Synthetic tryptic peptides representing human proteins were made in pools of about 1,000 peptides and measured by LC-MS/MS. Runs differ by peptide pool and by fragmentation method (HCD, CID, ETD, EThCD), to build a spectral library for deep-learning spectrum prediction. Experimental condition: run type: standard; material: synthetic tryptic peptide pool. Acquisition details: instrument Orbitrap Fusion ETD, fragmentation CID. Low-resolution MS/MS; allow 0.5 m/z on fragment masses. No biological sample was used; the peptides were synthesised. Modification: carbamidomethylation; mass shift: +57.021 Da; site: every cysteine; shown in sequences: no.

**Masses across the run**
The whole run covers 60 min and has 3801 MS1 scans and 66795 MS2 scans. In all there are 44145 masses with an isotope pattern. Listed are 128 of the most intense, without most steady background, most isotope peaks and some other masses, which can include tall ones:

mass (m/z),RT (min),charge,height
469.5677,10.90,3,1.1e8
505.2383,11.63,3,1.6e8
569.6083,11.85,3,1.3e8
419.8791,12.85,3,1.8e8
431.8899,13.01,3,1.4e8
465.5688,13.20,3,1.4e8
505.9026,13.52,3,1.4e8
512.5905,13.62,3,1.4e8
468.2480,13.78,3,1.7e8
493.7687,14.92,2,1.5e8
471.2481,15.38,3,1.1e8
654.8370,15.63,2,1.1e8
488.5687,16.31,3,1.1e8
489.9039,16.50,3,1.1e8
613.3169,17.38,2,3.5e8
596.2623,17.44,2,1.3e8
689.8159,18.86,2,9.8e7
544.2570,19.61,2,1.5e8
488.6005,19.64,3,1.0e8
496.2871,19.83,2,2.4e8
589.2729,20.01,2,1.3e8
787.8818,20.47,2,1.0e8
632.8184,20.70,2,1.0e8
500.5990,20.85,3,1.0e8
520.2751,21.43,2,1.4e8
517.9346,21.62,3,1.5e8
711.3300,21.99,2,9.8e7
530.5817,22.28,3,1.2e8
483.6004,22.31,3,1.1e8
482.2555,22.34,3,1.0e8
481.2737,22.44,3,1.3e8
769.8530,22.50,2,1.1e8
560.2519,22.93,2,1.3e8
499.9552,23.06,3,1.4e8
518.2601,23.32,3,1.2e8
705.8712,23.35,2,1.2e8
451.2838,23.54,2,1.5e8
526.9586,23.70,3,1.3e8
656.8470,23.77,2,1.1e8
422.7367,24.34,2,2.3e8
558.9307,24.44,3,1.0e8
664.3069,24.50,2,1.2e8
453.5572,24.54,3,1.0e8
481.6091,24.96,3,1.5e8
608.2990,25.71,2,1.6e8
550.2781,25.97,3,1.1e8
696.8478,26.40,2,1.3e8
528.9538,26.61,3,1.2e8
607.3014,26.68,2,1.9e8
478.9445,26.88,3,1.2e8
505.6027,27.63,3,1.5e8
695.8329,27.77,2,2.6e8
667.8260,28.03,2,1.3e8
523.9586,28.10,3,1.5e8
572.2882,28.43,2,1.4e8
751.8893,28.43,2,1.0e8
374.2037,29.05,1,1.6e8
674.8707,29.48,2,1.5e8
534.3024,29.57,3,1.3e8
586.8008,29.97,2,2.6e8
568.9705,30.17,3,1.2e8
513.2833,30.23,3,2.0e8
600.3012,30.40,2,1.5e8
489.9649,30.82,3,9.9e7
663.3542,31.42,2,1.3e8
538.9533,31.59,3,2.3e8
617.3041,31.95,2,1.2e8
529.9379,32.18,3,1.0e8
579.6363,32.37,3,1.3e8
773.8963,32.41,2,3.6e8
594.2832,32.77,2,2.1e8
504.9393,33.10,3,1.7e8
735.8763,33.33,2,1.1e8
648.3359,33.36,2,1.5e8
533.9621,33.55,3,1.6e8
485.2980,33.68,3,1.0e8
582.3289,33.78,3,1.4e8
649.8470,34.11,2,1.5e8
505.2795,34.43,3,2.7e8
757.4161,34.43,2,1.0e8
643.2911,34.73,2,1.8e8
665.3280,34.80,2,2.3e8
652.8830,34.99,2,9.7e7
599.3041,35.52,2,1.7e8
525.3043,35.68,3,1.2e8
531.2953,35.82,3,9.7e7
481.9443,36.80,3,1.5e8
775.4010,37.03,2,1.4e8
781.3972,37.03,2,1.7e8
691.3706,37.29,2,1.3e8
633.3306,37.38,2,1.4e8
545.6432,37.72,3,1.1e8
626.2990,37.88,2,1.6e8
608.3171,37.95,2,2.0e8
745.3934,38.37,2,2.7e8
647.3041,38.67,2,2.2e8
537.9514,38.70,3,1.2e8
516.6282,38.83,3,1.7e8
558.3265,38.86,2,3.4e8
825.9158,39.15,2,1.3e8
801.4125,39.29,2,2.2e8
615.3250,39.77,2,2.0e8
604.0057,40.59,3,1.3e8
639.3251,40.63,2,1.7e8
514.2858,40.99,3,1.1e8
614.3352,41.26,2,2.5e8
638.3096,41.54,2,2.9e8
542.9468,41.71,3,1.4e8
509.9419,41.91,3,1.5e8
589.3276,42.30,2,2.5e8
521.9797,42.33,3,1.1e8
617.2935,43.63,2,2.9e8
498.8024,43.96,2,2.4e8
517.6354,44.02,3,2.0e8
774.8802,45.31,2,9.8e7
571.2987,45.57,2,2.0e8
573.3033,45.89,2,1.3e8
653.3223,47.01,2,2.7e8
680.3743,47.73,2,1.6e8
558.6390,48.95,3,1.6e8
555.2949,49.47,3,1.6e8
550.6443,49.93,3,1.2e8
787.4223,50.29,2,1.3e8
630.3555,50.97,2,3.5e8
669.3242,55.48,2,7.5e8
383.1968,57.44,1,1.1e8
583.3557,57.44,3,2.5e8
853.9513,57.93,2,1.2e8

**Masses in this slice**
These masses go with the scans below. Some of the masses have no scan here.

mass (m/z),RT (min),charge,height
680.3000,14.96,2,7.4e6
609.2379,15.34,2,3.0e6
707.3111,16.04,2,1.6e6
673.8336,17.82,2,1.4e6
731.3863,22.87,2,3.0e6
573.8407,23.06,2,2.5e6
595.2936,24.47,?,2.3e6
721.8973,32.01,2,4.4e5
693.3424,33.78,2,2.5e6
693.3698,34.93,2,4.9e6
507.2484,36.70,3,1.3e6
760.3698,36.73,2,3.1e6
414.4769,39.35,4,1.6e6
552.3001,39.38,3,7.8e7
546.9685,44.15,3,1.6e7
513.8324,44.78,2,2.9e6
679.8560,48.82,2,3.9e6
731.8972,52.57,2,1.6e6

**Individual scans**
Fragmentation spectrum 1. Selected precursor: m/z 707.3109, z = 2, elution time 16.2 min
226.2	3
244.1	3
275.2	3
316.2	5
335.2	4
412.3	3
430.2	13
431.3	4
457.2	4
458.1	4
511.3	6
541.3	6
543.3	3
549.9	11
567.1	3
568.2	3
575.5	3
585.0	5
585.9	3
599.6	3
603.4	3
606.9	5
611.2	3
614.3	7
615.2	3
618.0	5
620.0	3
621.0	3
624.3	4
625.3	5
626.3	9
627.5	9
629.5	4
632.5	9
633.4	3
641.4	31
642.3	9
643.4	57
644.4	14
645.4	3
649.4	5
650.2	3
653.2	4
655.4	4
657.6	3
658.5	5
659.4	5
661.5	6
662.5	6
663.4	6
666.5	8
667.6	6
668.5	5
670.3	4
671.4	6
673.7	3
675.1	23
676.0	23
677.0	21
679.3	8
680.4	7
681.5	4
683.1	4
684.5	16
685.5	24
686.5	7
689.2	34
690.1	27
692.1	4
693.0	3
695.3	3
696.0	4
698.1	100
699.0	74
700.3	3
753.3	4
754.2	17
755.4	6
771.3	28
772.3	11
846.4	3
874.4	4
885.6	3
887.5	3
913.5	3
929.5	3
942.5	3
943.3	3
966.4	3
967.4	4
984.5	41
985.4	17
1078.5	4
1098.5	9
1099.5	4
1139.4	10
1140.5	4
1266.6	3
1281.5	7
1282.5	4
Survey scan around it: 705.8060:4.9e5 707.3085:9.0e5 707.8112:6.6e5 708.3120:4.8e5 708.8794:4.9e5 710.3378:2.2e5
Suggested sequence: DAENPDEPKEGVN
Posterior probability: 99%
Marked peaks: precursor-H2O^2 at 698.1 | y6 at 643.4 | y9 at 984.5 | b12^2 at 641.4 | b7 at 771.3 | y9 13C at 985.4 | b7-NH3 at 754.2 | y6 13C at 644.4 | b4 at 430.2 | y10^2 at 549.9 | b12-H2O^2 at 632.5 | y6-NH3 at 626.3 | y10 at 1098.5 | b3 at 316.2 | b7-H2O at 753.3 | b6-H2O at 624.3 | y10 13C at 1099.5 | b4 13C at 431.3 | y8 at 887.5

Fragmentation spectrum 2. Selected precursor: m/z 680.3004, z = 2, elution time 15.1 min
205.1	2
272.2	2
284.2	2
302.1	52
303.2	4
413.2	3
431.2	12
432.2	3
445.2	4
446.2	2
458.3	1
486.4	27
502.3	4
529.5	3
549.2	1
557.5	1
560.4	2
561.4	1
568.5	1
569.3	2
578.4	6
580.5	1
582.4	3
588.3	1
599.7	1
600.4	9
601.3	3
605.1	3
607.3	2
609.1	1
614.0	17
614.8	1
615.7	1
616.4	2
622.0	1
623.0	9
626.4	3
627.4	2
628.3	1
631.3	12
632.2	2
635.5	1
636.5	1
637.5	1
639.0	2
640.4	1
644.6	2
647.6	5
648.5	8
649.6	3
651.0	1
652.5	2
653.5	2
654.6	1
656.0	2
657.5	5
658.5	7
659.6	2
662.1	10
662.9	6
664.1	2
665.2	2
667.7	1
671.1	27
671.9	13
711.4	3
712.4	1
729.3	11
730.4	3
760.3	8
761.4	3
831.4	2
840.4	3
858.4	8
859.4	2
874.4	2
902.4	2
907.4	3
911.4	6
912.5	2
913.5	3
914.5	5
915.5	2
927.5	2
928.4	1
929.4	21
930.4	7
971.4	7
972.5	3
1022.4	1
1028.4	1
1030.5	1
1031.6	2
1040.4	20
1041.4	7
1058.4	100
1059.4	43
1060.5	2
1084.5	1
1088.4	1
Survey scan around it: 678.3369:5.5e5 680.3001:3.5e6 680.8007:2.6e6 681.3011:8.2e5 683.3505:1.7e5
Suggested sequence: EAEKAAEEAEPAD
Posterior probability: 99%
Marked peaks: b10 at 1058.4 | y3 or a3 at 302.1 | b10 13C at 1059.4 | precursor-H2O^2 at 671.1 | b9 at 929.4 | b10-H2O at 1040.4 | b12^2 at 614.0 | y6 at 631.3 | y4 at 431.2 | b7 at 729.3 | b6 at 600.4 | b8 at 858.4 | y7 at 760.3 | b9 13C at 930.4 | b9-H2O at 911.4 | y5 at 502.3 | y7 13C at 761.4 | y4 13C at 432.2 | b7 13C at 730.4 | y4-H2O at 413.2 | b6 13C at 601.3 | b8-H2O at 840.4 | b6-H2O at 582.4 | b7-H2O at 711.4 | b8 13C at 859.4 | y9 at 902.4 | y6 13C at 632.2

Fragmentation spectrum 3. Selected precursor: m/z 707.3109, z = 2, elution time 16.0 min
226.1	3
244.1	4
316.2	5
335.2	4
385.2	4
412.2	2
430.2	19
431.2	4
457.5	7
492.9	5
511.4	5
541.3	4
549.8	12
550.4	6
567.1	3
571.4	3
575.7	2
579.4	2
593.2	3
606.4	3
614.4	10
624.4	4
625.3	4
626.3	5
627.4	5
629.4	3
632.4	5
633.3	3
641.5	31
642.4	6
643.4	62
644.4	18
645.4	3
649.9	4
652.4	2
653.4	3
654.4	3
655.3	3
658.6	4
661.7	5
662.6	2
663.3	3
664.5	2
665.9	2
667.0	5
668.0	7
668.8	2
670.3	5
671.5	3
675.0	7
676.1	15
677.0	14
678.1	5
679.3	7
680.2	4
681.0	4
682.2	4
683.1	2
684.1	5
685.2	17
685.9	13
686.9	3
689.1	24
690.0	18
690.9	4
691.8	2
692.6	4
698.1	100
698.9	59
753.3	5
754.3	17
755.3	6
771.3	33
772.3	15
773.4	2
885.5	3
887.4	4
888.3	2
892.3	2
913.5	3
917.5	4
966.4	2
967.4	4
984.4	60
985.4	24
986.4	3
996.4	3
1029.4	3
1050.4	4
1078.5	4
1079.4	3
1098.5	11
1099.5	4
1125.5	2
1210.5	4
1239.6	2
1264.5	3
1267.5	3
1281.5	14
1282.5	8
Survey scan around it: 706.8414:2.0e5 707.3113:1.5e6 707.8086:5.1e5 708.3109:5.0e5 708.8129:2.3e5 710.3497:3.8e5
The same precursor as scan 1 and at about the same time. Recurring here: scan 1's b4, b7, b12^2, y6, y8, y9, y10 and y10^2.
Suggested sequence: DAENPDEPKEGVN
Posterior probability: 99%
Marked peaks: precursor-H2O^2 at 698.1 | y6 at 643.4 | y9 at 984.4 | b7 at 771.3 | b12^2 at 641.5 | y9 13C at 985.4 | b4 at 430.2 | y6 13C at 644.4 | b7-NH3 at 754.3 | b7 13C at 772.3 | b12 at 1281.5 | y10^2 at 549.8 | y10 at 1098.5 | y11^2 at 614.4 | b12 13C at 1282.5 | b7-H2O at 753.3 | b3 at 316.2 | y6-NH3 at 626.3 | y10 13C at 1099.5 | b4 13C at 431.2 | y8 at 887.4 | y11-NH3 at 1210.5 | y9-NH3 at 967.4 | b9 at 996.4 | b12-NH3 at 1264.5 | b10 at 1125.5 | b4-H2O at 412.2 | y8 13C at 888.3

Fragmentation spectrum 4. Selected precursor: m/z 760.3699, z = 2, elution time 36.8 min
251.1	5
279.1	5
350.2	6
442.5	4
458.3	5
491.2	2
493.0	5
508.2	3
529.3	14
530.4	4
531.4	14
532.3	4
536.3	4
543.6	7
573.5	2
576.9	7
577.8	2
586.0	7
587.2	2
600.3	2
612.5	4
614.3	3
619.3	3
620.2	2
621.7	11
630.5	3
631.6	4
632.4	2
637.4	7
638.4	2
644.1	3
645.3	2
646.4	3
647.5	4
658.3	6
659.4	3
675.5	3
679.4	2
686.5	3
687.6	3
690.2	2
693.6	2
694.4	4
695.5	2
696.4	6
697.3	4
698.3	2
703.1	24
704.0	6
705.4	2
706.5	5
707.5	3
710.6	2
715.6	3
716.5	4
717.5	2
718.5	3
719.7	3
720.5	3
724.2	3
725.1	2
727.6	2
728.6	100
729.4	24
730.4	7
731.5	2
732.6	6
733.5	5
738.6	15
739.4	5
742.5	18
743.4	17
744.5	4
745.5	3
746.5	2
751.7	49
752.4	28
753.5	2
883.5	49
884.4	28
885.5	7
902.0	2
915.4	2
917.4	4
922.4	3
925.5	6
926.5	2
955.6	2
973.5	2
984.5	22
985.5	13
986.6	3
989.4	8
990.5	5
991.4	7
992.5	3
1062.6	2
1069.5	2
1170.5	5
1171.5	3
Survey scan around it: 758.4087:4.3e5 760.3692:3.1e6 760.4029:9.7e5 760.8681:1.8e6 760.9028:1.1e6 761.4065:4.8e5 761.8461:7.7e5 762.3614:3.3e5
Suggested sequence: DYAWTPKEAPWR
Posterior probability: 99%
Marked peaks: y7 at 883.5 | precursor-H2O^2 at 751.7 | y7 13C at 884.4 | y11^2 at 703.1 | y8 at 984.5 | y4 at 529.3 | y8 13C at 985.5 | y10^2 at 621.7 | b5 at 637.4 | b8 at 991.4 | b3 at 350.2 | y5 at 658.3 | y3 at 458.3 | a2 at 251.1 | b2 at 279.1 | y9 at 1170.5 | b4 at 536.3 | y4 13C at 530.4 | y9 13C at 1171.5 | y5 13C at 659.4 | b5-H2O at 619.3 | b8 13C at 992.5 | a4 at 508.2 | b5 13C at 638.4 | b8-H2O at 973.5 | b9 at 1062.6

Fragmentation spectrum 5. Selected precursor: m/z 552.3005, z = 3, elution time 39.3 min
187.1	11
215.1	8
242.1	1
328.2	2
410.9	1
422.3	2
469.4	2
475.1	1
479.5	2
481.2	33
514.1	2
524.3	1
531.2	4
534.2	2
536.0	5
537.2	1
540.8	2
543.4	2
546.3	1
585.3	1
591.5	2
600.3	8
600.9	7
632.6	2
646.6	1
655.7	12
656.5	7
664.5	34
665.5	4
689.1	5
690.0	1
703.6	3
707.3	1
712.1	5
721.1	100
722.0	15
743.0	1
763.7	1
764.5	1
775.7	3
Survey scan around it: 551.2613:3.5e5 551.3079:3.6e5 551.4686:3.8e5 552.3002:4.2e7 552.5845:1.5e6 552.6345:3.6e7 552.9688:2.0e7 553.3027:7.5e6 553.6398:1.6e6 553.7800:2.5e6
Suggested sequence: DVIQELHLGLDKM(ox)K
Posterior probability: 99%
Marked peaks: y12^2 at 721.1 | y11^2 at 664.5 | y12^3 at 481.2 | y11-H2O^2 or y11-NH3^2 at 655.7 | a2 at 187.1 | b2 at 215.1 | y10^2 at 600.3 | y9^2 at 536.0 | y12-H2O^2 at 712.1 | y8^2 at 479.5

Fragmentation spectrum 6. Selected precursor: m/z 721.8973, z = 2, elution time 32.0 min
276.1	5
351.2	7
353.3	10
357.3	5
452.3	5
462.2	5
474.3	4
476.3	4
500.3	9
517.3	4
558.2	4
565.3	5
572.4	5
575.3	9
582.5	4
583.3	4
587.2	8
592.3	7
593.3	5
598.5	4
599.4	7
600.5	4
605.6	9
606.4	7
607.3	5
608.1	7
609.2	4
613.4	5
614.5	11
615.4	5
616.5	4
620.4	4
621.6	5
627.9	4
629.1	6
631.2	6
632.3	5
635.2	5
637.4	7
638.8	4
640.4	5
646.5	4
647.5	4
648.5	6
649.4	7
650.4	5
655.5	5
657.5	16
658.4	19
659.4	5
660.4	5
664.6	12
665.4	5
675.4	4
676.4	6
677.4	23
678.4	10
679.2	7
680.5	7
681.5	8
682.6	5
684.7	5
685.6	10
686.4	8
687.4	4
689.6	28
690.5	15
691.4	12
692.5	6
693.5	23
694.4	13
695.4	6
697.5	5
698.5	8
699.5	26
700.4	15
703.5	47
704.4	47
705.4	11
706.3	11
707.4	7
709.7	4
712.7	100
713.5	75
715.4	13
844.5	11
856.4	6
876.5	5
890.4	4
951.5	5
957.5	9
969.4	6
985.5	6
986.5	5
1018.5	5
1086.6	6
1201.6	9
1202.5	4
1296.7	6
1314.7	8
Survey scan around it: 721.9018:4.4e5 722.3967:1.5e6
Suggested sequence: KLDELEGALQQAK
Posterior probability: 99%
Marked peaks: precursor-H2O^2 at 712.7 | y6 at 658.4 | y7 at 715.4 | y8 at 844.5 | y11 at 1201.6 | y9 at 957.5 | y12 at 1314.7 | y5 at 587.2 | b5 at 599.4 | y10 at 1086.6 | b8 at 856.4 | b9 at 969.4 | y6 13C at 659.4 | b3 at 357.3 | b9-H2O at 951.5 | y4 at 474.3 | y11 13C at 1202.5

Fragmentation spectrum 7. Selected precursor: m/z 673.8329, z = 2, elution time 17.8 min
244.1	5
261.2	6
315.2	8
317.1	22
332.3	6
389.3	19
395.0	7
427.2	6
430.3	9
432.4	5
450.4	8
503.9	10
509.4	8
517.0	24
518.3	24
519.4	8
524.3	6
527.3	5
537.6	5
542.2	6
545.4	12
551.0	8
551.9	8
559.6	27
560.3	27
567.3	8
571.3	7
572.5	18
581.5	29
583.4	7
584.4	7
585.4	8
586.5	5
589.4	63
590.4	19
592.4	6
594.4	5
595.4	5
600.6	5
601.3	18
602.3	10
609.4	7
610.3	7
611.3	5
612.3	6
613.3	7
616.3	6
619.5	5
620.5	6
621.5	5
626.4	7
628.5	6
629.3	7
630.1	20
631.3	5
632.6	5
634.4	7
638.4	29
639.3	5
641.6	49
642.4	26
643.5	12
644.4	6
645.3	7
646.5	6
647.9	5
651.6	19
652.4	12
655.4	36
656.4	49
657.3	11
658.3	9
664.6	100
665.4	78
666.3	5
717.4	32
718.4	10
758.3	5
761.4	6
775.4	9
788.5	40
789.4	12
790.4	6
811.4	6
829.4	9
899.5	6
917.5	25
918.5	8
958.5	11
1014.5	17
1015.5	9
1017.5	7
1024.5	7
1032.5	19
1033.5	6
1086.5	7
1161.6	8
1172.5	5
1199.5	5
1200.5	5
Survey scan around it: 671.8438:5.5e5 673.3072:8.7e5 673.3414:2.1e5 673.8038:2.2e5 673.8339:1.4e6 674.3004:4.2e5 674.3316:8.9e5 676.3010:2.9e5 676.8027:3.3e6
Suggested sequence: ANEDEAKAETIR
Posterior probability: 99%
Marked peaks: precursor-H2O^2 at 664.6 | y5 at 589.4 | y7 at 788.5 | y6 at 717.4 | y11^2 at 638.4 | y10^2 at 581.5 | y8 at 917.5 | y9^2 at 517.0 | y4 at 518.3 | b6 at 630.1 | y9 at 1032.5 | y3 at 389.3 | y5 13C at 590.4 | y9-H2O at 1014.5 | y7 13C at 789.4 | b9 at 958.5 | y6 13C at 718.4 | b8 at 829.4 | b4 at 430.3 | y10 at 1161.6 | y8 13C at 918.5 | b3 at 315.2 | y4 13C at 519.4 | y5-H2O at 571.3 | b6-NH3 at 613.3 | b6-H2O at 612.3 | y8-H2O at 899.5 | y9 13C at 1033.5 | b5-NH3 at 542.2 | b8-H2O at 811.4 | b11 at 1172.5 | b7 at 758.3 | b6 13C at 631.3

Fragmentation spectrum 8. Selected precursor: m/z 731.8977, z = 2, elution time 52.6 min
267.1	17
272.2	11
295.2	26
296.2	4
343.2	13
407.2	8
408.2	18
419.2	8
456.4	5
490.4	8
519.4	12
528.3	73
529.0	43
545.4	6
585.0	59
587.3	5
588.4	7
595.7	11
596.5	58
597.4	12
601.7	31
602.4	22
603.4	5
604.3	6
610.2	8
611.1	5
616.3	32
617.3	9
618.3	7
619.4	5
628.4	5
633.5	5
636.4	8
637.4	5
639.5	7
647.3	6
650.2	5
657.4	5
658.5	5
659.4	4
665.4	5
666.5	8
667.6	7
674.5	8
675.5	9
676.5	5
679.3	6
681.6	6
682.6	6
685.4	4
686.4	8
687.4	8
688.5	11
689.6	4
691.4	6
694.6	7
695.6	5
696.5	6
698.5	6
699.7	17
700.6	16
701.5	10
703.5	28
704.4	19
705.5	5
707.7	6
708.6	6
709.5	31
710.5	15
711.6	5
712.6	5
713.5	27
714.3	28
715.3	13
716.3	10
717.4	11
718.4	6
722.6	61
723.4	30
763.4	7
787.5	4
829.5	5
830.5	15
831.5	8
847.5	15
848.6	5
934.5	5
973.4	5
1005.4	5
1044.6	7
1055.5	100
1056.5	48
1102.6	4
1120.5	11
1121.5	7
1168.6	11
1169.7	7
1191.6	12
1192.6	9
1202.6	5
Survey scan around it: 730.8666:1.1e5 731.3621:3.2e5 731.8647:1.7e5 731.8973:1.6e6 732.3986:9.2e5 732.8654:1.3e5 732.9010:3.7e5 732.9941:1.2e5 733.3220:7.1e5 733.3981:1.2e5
Suggested sequence: FFLPQTLSWAPR
Posterior probability: 99%
Marked peaks: y9 at 1055.5 | y9^2 at 528.3 | precursor-H2O^2 at 722.6 | y10^2 at 585.0 | y9 13C at 1056.5 | y5 at 616.3 | b2 at 295.2 | b3 at 408.2 | a2 at 267.1 | b7 at 847.5 | y7 at 830.5 | y3 at 343.2 | b10 at 1191.6 | y9-H2O^2 at 519.4 | y2 at 272.2 | y10 at 1168.6 | b9 at 1120.5 | b6-NH3 at 717.4 | b10 13C at 1192.6 | y5 13C at 617.3 | y7 13C at 831.5 | y10 13C at 1169.7 | b9 13C at 1121.5 | b6-NH3 13C at 718.4 | b7-H2O at 829.5 | b5 at 633.5 | b7 13C at 848.6 | b8 at 934.5 | b9-H2O at 1102.6

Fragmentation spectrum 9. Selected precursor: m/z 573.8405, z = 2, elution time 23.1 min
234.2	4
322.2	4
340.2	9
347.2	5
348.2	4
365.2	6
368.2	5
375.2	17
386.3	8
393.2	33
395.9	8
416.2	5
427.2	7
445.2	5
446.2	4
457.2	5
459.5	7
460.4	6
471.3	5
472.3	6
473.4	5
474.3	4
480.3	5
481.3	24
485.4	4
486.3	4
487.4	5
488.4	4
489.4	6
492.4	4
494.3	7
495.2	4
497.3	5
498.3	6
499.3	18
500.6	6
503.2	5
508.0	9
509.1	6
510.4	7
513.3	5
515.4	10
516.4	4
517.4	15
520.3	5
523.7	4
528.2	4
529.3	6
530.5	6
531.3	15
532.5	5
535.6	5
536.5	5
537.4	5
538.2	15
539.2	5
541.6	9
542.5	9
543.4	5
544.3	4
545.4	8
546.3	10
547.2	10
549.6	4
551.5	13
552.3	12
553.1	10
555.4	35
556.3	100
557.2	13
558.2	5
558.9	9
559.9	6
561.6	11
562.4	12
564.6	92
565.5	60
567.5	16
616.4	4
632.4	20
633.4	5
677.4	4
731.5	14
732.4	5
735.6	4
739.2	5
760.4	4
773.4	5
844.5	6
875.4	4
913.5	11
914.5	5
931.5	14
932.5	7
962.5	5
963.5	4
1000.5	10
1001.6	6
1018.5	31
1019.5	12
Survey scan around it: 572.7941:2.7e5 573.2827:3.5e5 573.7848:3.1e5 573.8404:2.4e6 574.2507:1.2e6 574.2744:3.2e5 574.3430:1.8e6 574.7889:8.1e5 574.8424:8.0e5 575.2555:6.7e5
Suggested sequence: KSSLVTPSISK
Posterior probability: 99%
Marked peaks: precursor-H2O^2 at 564.6 | y10 at 1018.5 | y6 at 632.4 | y5 at 531.3 | y7 at 731.5 | y9 at 931.5 | y10 13C at 1019.5 | b9 at 913.5 | b10 at 1000.5 | b5 at 515.4 | y9 13C at 932.5 | b5-NH3 at 498.3 | y8 at 844.5 | b5-H2O at 497.3 | y3 at 347.2 | y7 13C at 732.4 | y5 13C at 532.5 | y5-H2O at 513.3 | y6 13C at 633.4 | b5 13C at 516.4 | b6 at 616.4 | y2 at 234.2

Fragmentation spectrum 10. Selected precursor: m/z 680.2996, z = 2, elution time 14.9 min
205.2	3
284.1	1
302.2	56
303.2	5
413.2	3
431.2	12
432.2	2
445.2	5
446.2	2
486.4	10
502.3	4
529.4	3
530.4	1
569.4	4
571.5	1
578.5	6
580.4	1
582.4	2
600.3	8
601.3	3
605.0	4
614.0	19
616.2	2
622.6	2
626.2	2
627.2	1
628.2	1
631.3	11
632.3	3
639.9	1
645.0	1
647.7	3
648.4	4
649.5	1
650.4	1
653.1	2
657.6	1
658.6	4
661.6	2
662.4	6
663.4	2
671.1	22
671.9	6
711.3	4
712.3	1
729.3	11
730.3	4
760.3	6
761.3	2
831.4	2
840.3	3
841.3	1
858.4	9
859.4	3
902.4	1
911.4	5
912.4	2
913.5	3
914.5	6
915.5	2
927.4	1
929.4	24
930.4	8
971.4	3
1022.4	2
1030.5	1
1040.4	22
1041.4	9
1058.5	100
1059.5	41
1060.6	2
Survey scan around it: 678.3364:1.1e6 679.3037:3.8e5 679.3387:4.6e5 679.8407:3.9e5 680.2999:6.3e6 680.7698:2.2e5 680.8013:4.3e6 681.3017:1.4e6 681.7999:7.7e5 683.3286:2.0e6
Same precursor as scan 2 and at about the same time. Recurring here: that scan's b8, b9, b10, b12^2, y4, y5, y6 and y7.
Suggested sequence: EAEKAAEEAEPAD
Posterior probability: 99%
Marked peaks: b10 at 1058.5 | y3 or a3 at 302.2 | b10 13C at 1059.5 | b9 at 929.4 | b10-H2O at 1040.4 | precursor-H2O^2 at 671.1 | b12^2 at 614.0 | y4 at 431.2 | b7 at 729.3 | y6 at 631.3 | b8 at 858.4 | b6 at 600.3 | b9 13C at 930.4 | y7 at 760.3 | b9-H2O at 911.4 | y5 at 502.3 | b7-H2O at 711.3 | b7 13C at 730.3 | y4-H2O at 413.2 | b5 at 529.4 | y2 at 205.2 | b8 13C at 859.4 | b6 13C at 601.3 | y6 13C at 632.3 | b8-H2O at 840.3 | y4 13C at 432.2 | y7 13C at 761.3

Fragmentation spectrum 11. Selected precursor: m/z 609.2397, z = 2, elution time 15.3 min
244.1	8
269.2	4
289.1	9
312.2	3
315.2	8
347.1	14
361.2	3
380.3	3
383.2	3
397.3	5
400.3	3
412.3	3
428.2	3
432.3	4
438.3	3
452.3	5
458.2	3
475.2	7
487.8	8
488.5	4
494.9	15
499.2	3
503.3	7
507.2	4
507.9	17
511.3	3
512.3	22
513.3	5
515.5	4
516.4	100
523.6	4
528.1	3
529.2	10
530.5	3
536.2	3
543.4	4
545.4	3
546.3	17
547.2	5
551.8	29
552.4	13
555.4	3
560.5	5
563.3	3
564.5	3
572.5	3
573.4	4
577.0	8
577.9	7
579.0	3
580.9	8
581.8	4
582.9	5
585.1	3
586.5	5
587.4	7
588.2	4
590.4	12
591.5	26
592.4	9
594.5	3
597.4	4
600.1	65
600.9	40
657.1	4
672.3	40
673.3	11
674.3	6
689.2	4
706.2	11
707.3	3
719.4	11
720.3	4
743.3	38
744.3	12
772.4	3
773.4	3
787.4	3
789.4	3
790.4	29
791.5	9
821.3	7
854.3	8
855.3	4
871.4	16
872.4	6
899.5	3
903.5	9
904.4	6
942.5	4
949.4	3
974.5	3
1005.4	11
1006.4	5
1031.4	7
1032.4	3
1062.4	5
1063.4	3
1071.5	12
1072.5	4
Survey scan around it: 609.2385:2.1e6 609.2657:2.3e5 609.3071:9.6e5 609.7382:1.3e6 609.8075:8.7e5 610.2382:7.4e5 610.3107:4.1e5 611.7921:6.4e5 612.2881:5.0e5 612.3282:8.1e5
Suggested sequence: GECQACDQLH
Posterior probability: 99%
Marked peaks: y8^2 at 516.4 | precursor-H2O^2 at 600.1 | y5 at 672.3 | y6 at 743.3 | y4 at 512.3 | b5 at 546.3 | y7 at 871.4 | b3 at 347.1 | y6 13C at 744.3 | y5 13C at 673.3 | b6 at 706.2 | b5-NH3 at 529.2 | y9^2 at 580.9 | b7 at 821.3 | b4 at 475.2 | y8 at 1031.4 | y7 13C at 872.4 | y4 13C at 513.3 | b5 13C at 547.2 | y3 at 397.3 | b9 at 1062.4 | y2 at 269.2 | b6-NH3 at 689.2 | b6 13C at 707.3 | b8 at 949.4 | b4-NH3 at 458.2 | b9 13C at 1063.4 | y8 13C at 1032.4 | y3-NH3 at 380.3 | b5-H2O at 528.1

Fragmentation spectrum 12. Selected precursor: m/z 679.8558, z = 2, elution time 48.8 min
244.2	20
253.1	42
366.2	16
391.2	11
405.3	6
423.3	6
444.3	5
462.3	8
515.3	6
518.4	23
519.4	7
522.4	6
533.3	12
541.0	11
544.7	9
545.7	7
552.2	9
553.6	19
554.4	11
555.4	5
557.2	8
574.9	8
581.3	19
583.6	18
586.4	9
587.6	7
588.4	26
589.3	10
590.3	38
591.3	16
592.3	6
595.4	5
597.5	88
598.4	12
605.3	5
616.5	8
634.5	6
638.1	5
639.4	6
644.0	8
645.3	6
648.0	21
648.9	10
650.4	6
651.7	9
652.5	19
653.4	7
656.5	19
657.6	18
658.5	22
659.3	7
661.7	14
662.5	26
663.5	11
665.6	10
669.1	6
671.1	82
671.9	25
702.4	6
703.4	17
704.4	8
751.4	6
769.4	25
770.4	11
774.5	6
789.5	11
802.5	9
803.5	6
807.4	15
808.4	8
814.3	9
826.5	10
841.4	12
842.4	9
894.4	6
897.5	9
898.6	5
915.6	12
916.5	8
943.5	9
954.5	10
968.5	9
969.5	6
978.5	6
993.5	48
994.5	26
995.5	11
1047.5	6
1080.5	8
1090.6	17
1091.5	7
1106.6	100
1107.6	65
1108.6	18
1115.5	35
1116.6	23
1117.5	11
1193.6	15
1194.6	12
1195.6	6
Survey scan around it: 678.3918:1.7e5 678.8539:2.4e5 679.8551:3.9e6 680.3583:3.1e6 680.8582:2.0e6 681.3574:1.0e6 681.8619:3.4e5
Suggested sequence: not identified

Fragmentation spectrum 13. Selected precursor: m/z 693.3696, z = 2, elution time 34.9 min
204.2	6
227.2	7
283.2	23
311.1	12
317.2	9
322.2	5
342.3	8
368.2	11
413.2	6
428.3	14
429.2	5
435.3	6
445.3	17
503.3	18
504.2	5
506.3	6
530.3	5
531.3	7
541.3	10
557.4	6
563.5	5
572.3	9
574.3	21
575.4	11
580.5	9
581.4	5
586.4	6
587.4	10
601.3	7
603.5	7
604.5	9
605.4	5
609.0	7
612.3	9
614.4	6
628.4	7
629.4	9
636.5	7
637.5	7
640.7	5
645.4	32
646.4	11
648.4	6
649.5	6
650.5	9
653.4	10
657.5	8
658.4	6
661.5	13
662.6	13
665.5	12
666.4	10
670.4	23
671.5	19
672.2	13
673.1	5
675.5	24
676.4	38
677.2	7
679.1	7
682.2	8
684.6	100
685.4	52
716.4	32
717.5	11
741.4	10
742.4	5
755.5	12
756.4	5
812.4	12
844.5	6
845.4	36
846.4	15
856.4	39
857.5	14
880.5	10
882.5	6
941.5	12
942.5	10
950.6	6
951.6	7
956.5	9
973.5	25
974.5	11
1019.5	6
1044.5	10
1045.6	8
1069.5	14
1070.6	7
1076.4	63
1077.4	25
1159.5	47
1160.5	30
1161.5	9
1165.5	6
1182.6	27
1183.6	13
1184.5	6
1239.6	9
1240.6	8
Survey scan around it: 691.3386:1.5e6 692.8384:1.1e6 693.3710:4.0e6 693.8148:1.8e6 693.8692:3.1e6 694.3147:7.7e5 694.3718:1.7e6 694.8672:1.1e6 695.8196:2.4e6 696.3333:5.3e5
Suggested sequence: LIDAQEAAEQLGK
Posterior probability: 99%
Marked peaks: precursor-H2O^2 at 684.6 | y11 at 1159.5 | y8 at 845.4 | y6 at 645.4 | y7 at 716.4 | y11 13C at 1160.5 | b11 at 1182.6 | y9 at 973.5 | b6 at 670.4 | y5 at 574.3 | y4 at 445.3 | y8 13C at 846.4 | b10 at 1069.5 | y4-NH3 at 428.3 | b11 13C at 1183.6 | b9 at 941.5 | b8 at 812.4 | y7 13C at 717.5 | y6 13C at 646.4 | y9 13C at 974.5 | b5 at 541.3 | y10 at 1044.5 | b7 at 741.4 | b6-NH3 at 653.4 | y3 at 317.2 | y11^2 at 580.5 | y9-NH3 at 956.5 | b12 at 1239.6 | y10 13C at 1045.6 | b3 at 342.3 | b12 13C at 1240.6 | y6-NH3 at 628.4 | b2 at 227.2 | b10 13C at 1070.6 | y5-NH3 at 557.4 | b4 at 413.2 | y2 at 204.2 | b11-NH3 at 1165.5 | y4-NH3 13C at 429.2 | b7 13C at 742.4

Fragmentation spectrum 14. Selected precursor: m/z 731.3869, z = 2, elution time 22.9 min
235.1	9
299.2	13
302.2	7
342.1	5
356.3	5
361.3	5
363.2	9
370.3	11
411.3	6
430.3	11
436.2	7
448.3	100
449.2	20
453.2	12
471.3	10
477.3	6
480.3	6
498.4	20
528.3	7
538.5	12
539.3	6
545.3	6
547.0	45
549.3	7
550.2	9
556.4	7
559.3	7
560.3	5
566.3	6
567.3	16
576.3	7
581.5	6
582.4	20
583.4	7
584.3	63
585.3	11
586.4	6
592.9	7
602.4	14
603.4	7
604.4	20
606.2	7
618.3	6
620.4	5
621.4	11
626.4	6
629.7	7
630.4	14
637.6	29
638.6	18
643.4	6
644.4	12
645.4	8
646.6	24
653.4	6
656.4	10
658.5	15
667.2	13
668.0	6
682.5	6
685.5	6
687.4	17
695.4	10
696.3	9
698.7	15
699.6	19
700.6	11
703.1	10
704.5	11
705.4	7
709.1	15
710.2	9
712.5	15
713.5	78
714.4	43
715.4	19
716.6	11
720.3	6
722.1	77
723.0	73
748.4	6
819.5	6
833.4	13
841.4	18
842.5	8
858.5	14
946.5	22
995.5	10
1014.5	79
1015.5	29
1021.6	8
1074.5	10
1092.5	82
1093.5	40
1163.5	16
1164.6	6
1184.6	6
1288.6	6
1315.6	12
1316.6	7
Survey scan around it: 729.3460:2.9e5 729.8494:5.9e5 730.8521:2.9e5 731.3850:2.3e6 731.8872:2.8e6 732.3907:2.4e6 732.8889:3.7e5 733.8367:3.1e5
Suggested sequence: GLQAPHQPGQPGFK
Posterior probability: 99%
Marked peaks: y4 at 448.3 | y10 at 1092.5 | b10 at 1014.5 | precursor-H2O^2 at 722.1 | y10^2 at 547.0 | y10 13C at 1093.5 | b10 13C at 1015.5 | y12^2 at 646.6 | y11^2 at 582.4 | b6 at 604.4 | y9^2 at 498.4 | y8-NH3 at 841.4 | y11 at 1163.5 | y8 at 858.5 | b3 at 299.2 | b13 at 1315.6 | b4 at 370.3 | y13^2 at 703.1 | y10-H2O at 1074.5 | y9 at 995.5 | y8-NH3 13C at 842.5 | b13 13C at 1316.6 | y5-NH3 at 559.3 | y11 13C at 1164.6 | a4 at 342.1

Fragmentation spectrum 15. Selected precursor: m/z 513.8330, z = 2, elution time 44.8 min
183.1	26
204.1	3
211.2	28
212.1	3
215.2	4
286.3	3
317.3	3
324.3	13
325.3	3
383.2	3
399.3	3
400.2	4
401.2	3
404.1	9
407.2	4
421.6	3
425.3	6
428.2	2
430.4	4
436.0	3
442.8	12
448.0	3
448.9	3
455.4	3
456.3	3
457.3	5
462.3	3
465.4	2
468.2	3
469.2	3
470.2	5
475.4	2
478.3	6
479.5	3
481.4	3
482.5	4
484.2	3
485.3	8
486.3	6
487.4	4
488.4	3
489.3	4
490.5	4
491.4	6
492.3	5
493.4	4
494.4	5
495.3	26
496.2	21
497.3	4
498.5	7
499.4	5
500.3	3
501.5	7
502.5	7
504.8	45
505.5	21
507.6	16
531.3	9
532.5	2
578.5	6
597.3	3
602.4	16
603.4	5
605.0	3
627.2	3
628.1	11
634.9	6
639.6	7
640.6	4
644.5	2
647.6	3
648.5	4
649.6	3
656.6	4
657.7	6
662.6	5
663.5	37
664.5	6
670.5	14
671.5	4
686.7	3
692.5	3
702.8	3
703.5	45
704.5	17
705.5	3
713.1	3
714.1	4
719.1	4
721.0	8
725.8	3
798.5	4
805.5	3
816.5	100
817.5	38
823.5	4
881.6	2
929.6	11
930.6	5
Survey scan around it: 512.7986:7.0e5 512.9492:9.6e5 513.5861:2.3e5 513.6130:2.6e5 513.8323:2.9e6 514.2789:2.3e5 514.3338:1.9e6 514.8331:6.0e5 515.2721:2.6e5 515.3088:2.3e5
Suggested sequence: PLLTATLLGK
Posterior probability: 99%
Marked peaks: y8 at 816.5 | precursor-H2O^2 at 504.8 | y7 at 703.5 | y8 13C at 817.5 | b2 at 211.2 | a2 at 183.1 | y7 13C at 704.5 | y6 at 602.4 | b3 at 324.3 | y9 at 929.6 | y5 at 531.3 | b4 at 425.3 | b5-H2O at 478.3 | y6 13C at 603.4 | y9 13C at 930.6 | b4-H2O at 407.2 | y4 at 430.4 | b8 at 823.5 | y8-H2O at 798.5 | y2 at 204.1 | b6 at 597.3 | y3 at 317.3 | b8-H2O at 805.5 | b7-H2O at 692.5 | y5 13C at 532.5

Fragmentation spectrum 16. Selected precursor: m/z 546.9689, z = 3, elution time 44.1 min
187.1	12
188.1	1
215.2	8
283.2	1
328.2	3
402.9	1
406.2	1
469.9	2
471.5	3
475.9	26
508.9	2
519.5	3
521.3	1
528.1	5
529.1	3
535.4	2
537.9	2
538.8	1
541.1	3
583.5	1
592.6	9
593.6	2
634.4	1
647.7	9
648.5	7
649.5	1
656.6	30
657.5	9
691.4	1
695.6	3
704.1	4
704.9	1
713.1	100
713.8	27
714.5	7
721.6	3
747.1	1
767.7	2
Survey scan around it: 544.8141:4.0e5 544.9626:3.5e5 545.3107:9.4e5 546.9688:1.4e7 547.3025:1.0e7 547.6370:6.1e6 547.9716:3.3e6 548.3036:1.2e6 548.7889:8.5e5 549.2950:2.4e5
Relative to scan 5, this peptide measures about 15.99 Da lighter. Shared peaks include scan 5's b2. Shifted by that mass, divided by the ion's charge: that scan's y8^2 to 471.5, y9^2 to 528.1, y10^2 to 592.6, y11^2 to 656.6, y12^2 to 713.1.
Suggested sequence: DVIQELHLGLDKMK
Posterior probability: 99%
Marked peaks: y12^2 at 713.1 | y11^2 at 656.6 | y12^3 at 475.9 | a2 at 187.1 | y10^2 at 592.6 | y11-H2O^2 or y11-NH3^2 at 647.7 | b2 at 215.2 | y9^2 at 528.1 | y8^2 at 471.5 | precursor-H2O^3 at 541.1 | b3 at 328.2

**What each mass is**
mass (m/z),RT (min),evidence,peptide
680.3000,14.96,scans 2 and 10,EAEKAAEEAEPAD
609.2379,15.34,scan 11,GECQACDQLH
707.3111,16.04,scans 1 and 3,DAENPDEPKEGVN
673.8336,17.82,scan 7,ANEDEAKAETIR
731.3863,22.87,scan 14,GLQAPHQPGQPGFK
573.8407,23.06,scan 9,KSSLVTPSISK
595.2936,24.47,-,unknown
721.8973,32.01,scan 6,KLDELEGALQQAK
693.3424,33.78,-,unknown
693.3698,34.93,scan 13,LIDAQEAAEQLGK
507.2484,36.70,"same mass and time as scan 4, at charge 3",DYAWTPKEAPWR
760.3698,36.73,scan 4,DYAWTPKEAPWR
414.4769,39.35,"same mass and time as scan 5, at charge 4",DVIQELHLGLDKM(ox)K
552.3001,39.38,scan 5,DVIQELHLGLDKM(ox)K
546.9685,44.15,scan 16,DVIQELHLGLDKMK
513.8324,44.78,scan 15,PLLTATLLGK
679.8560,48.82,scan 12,unknown
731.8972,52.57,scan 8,FFLPQTLSWAPR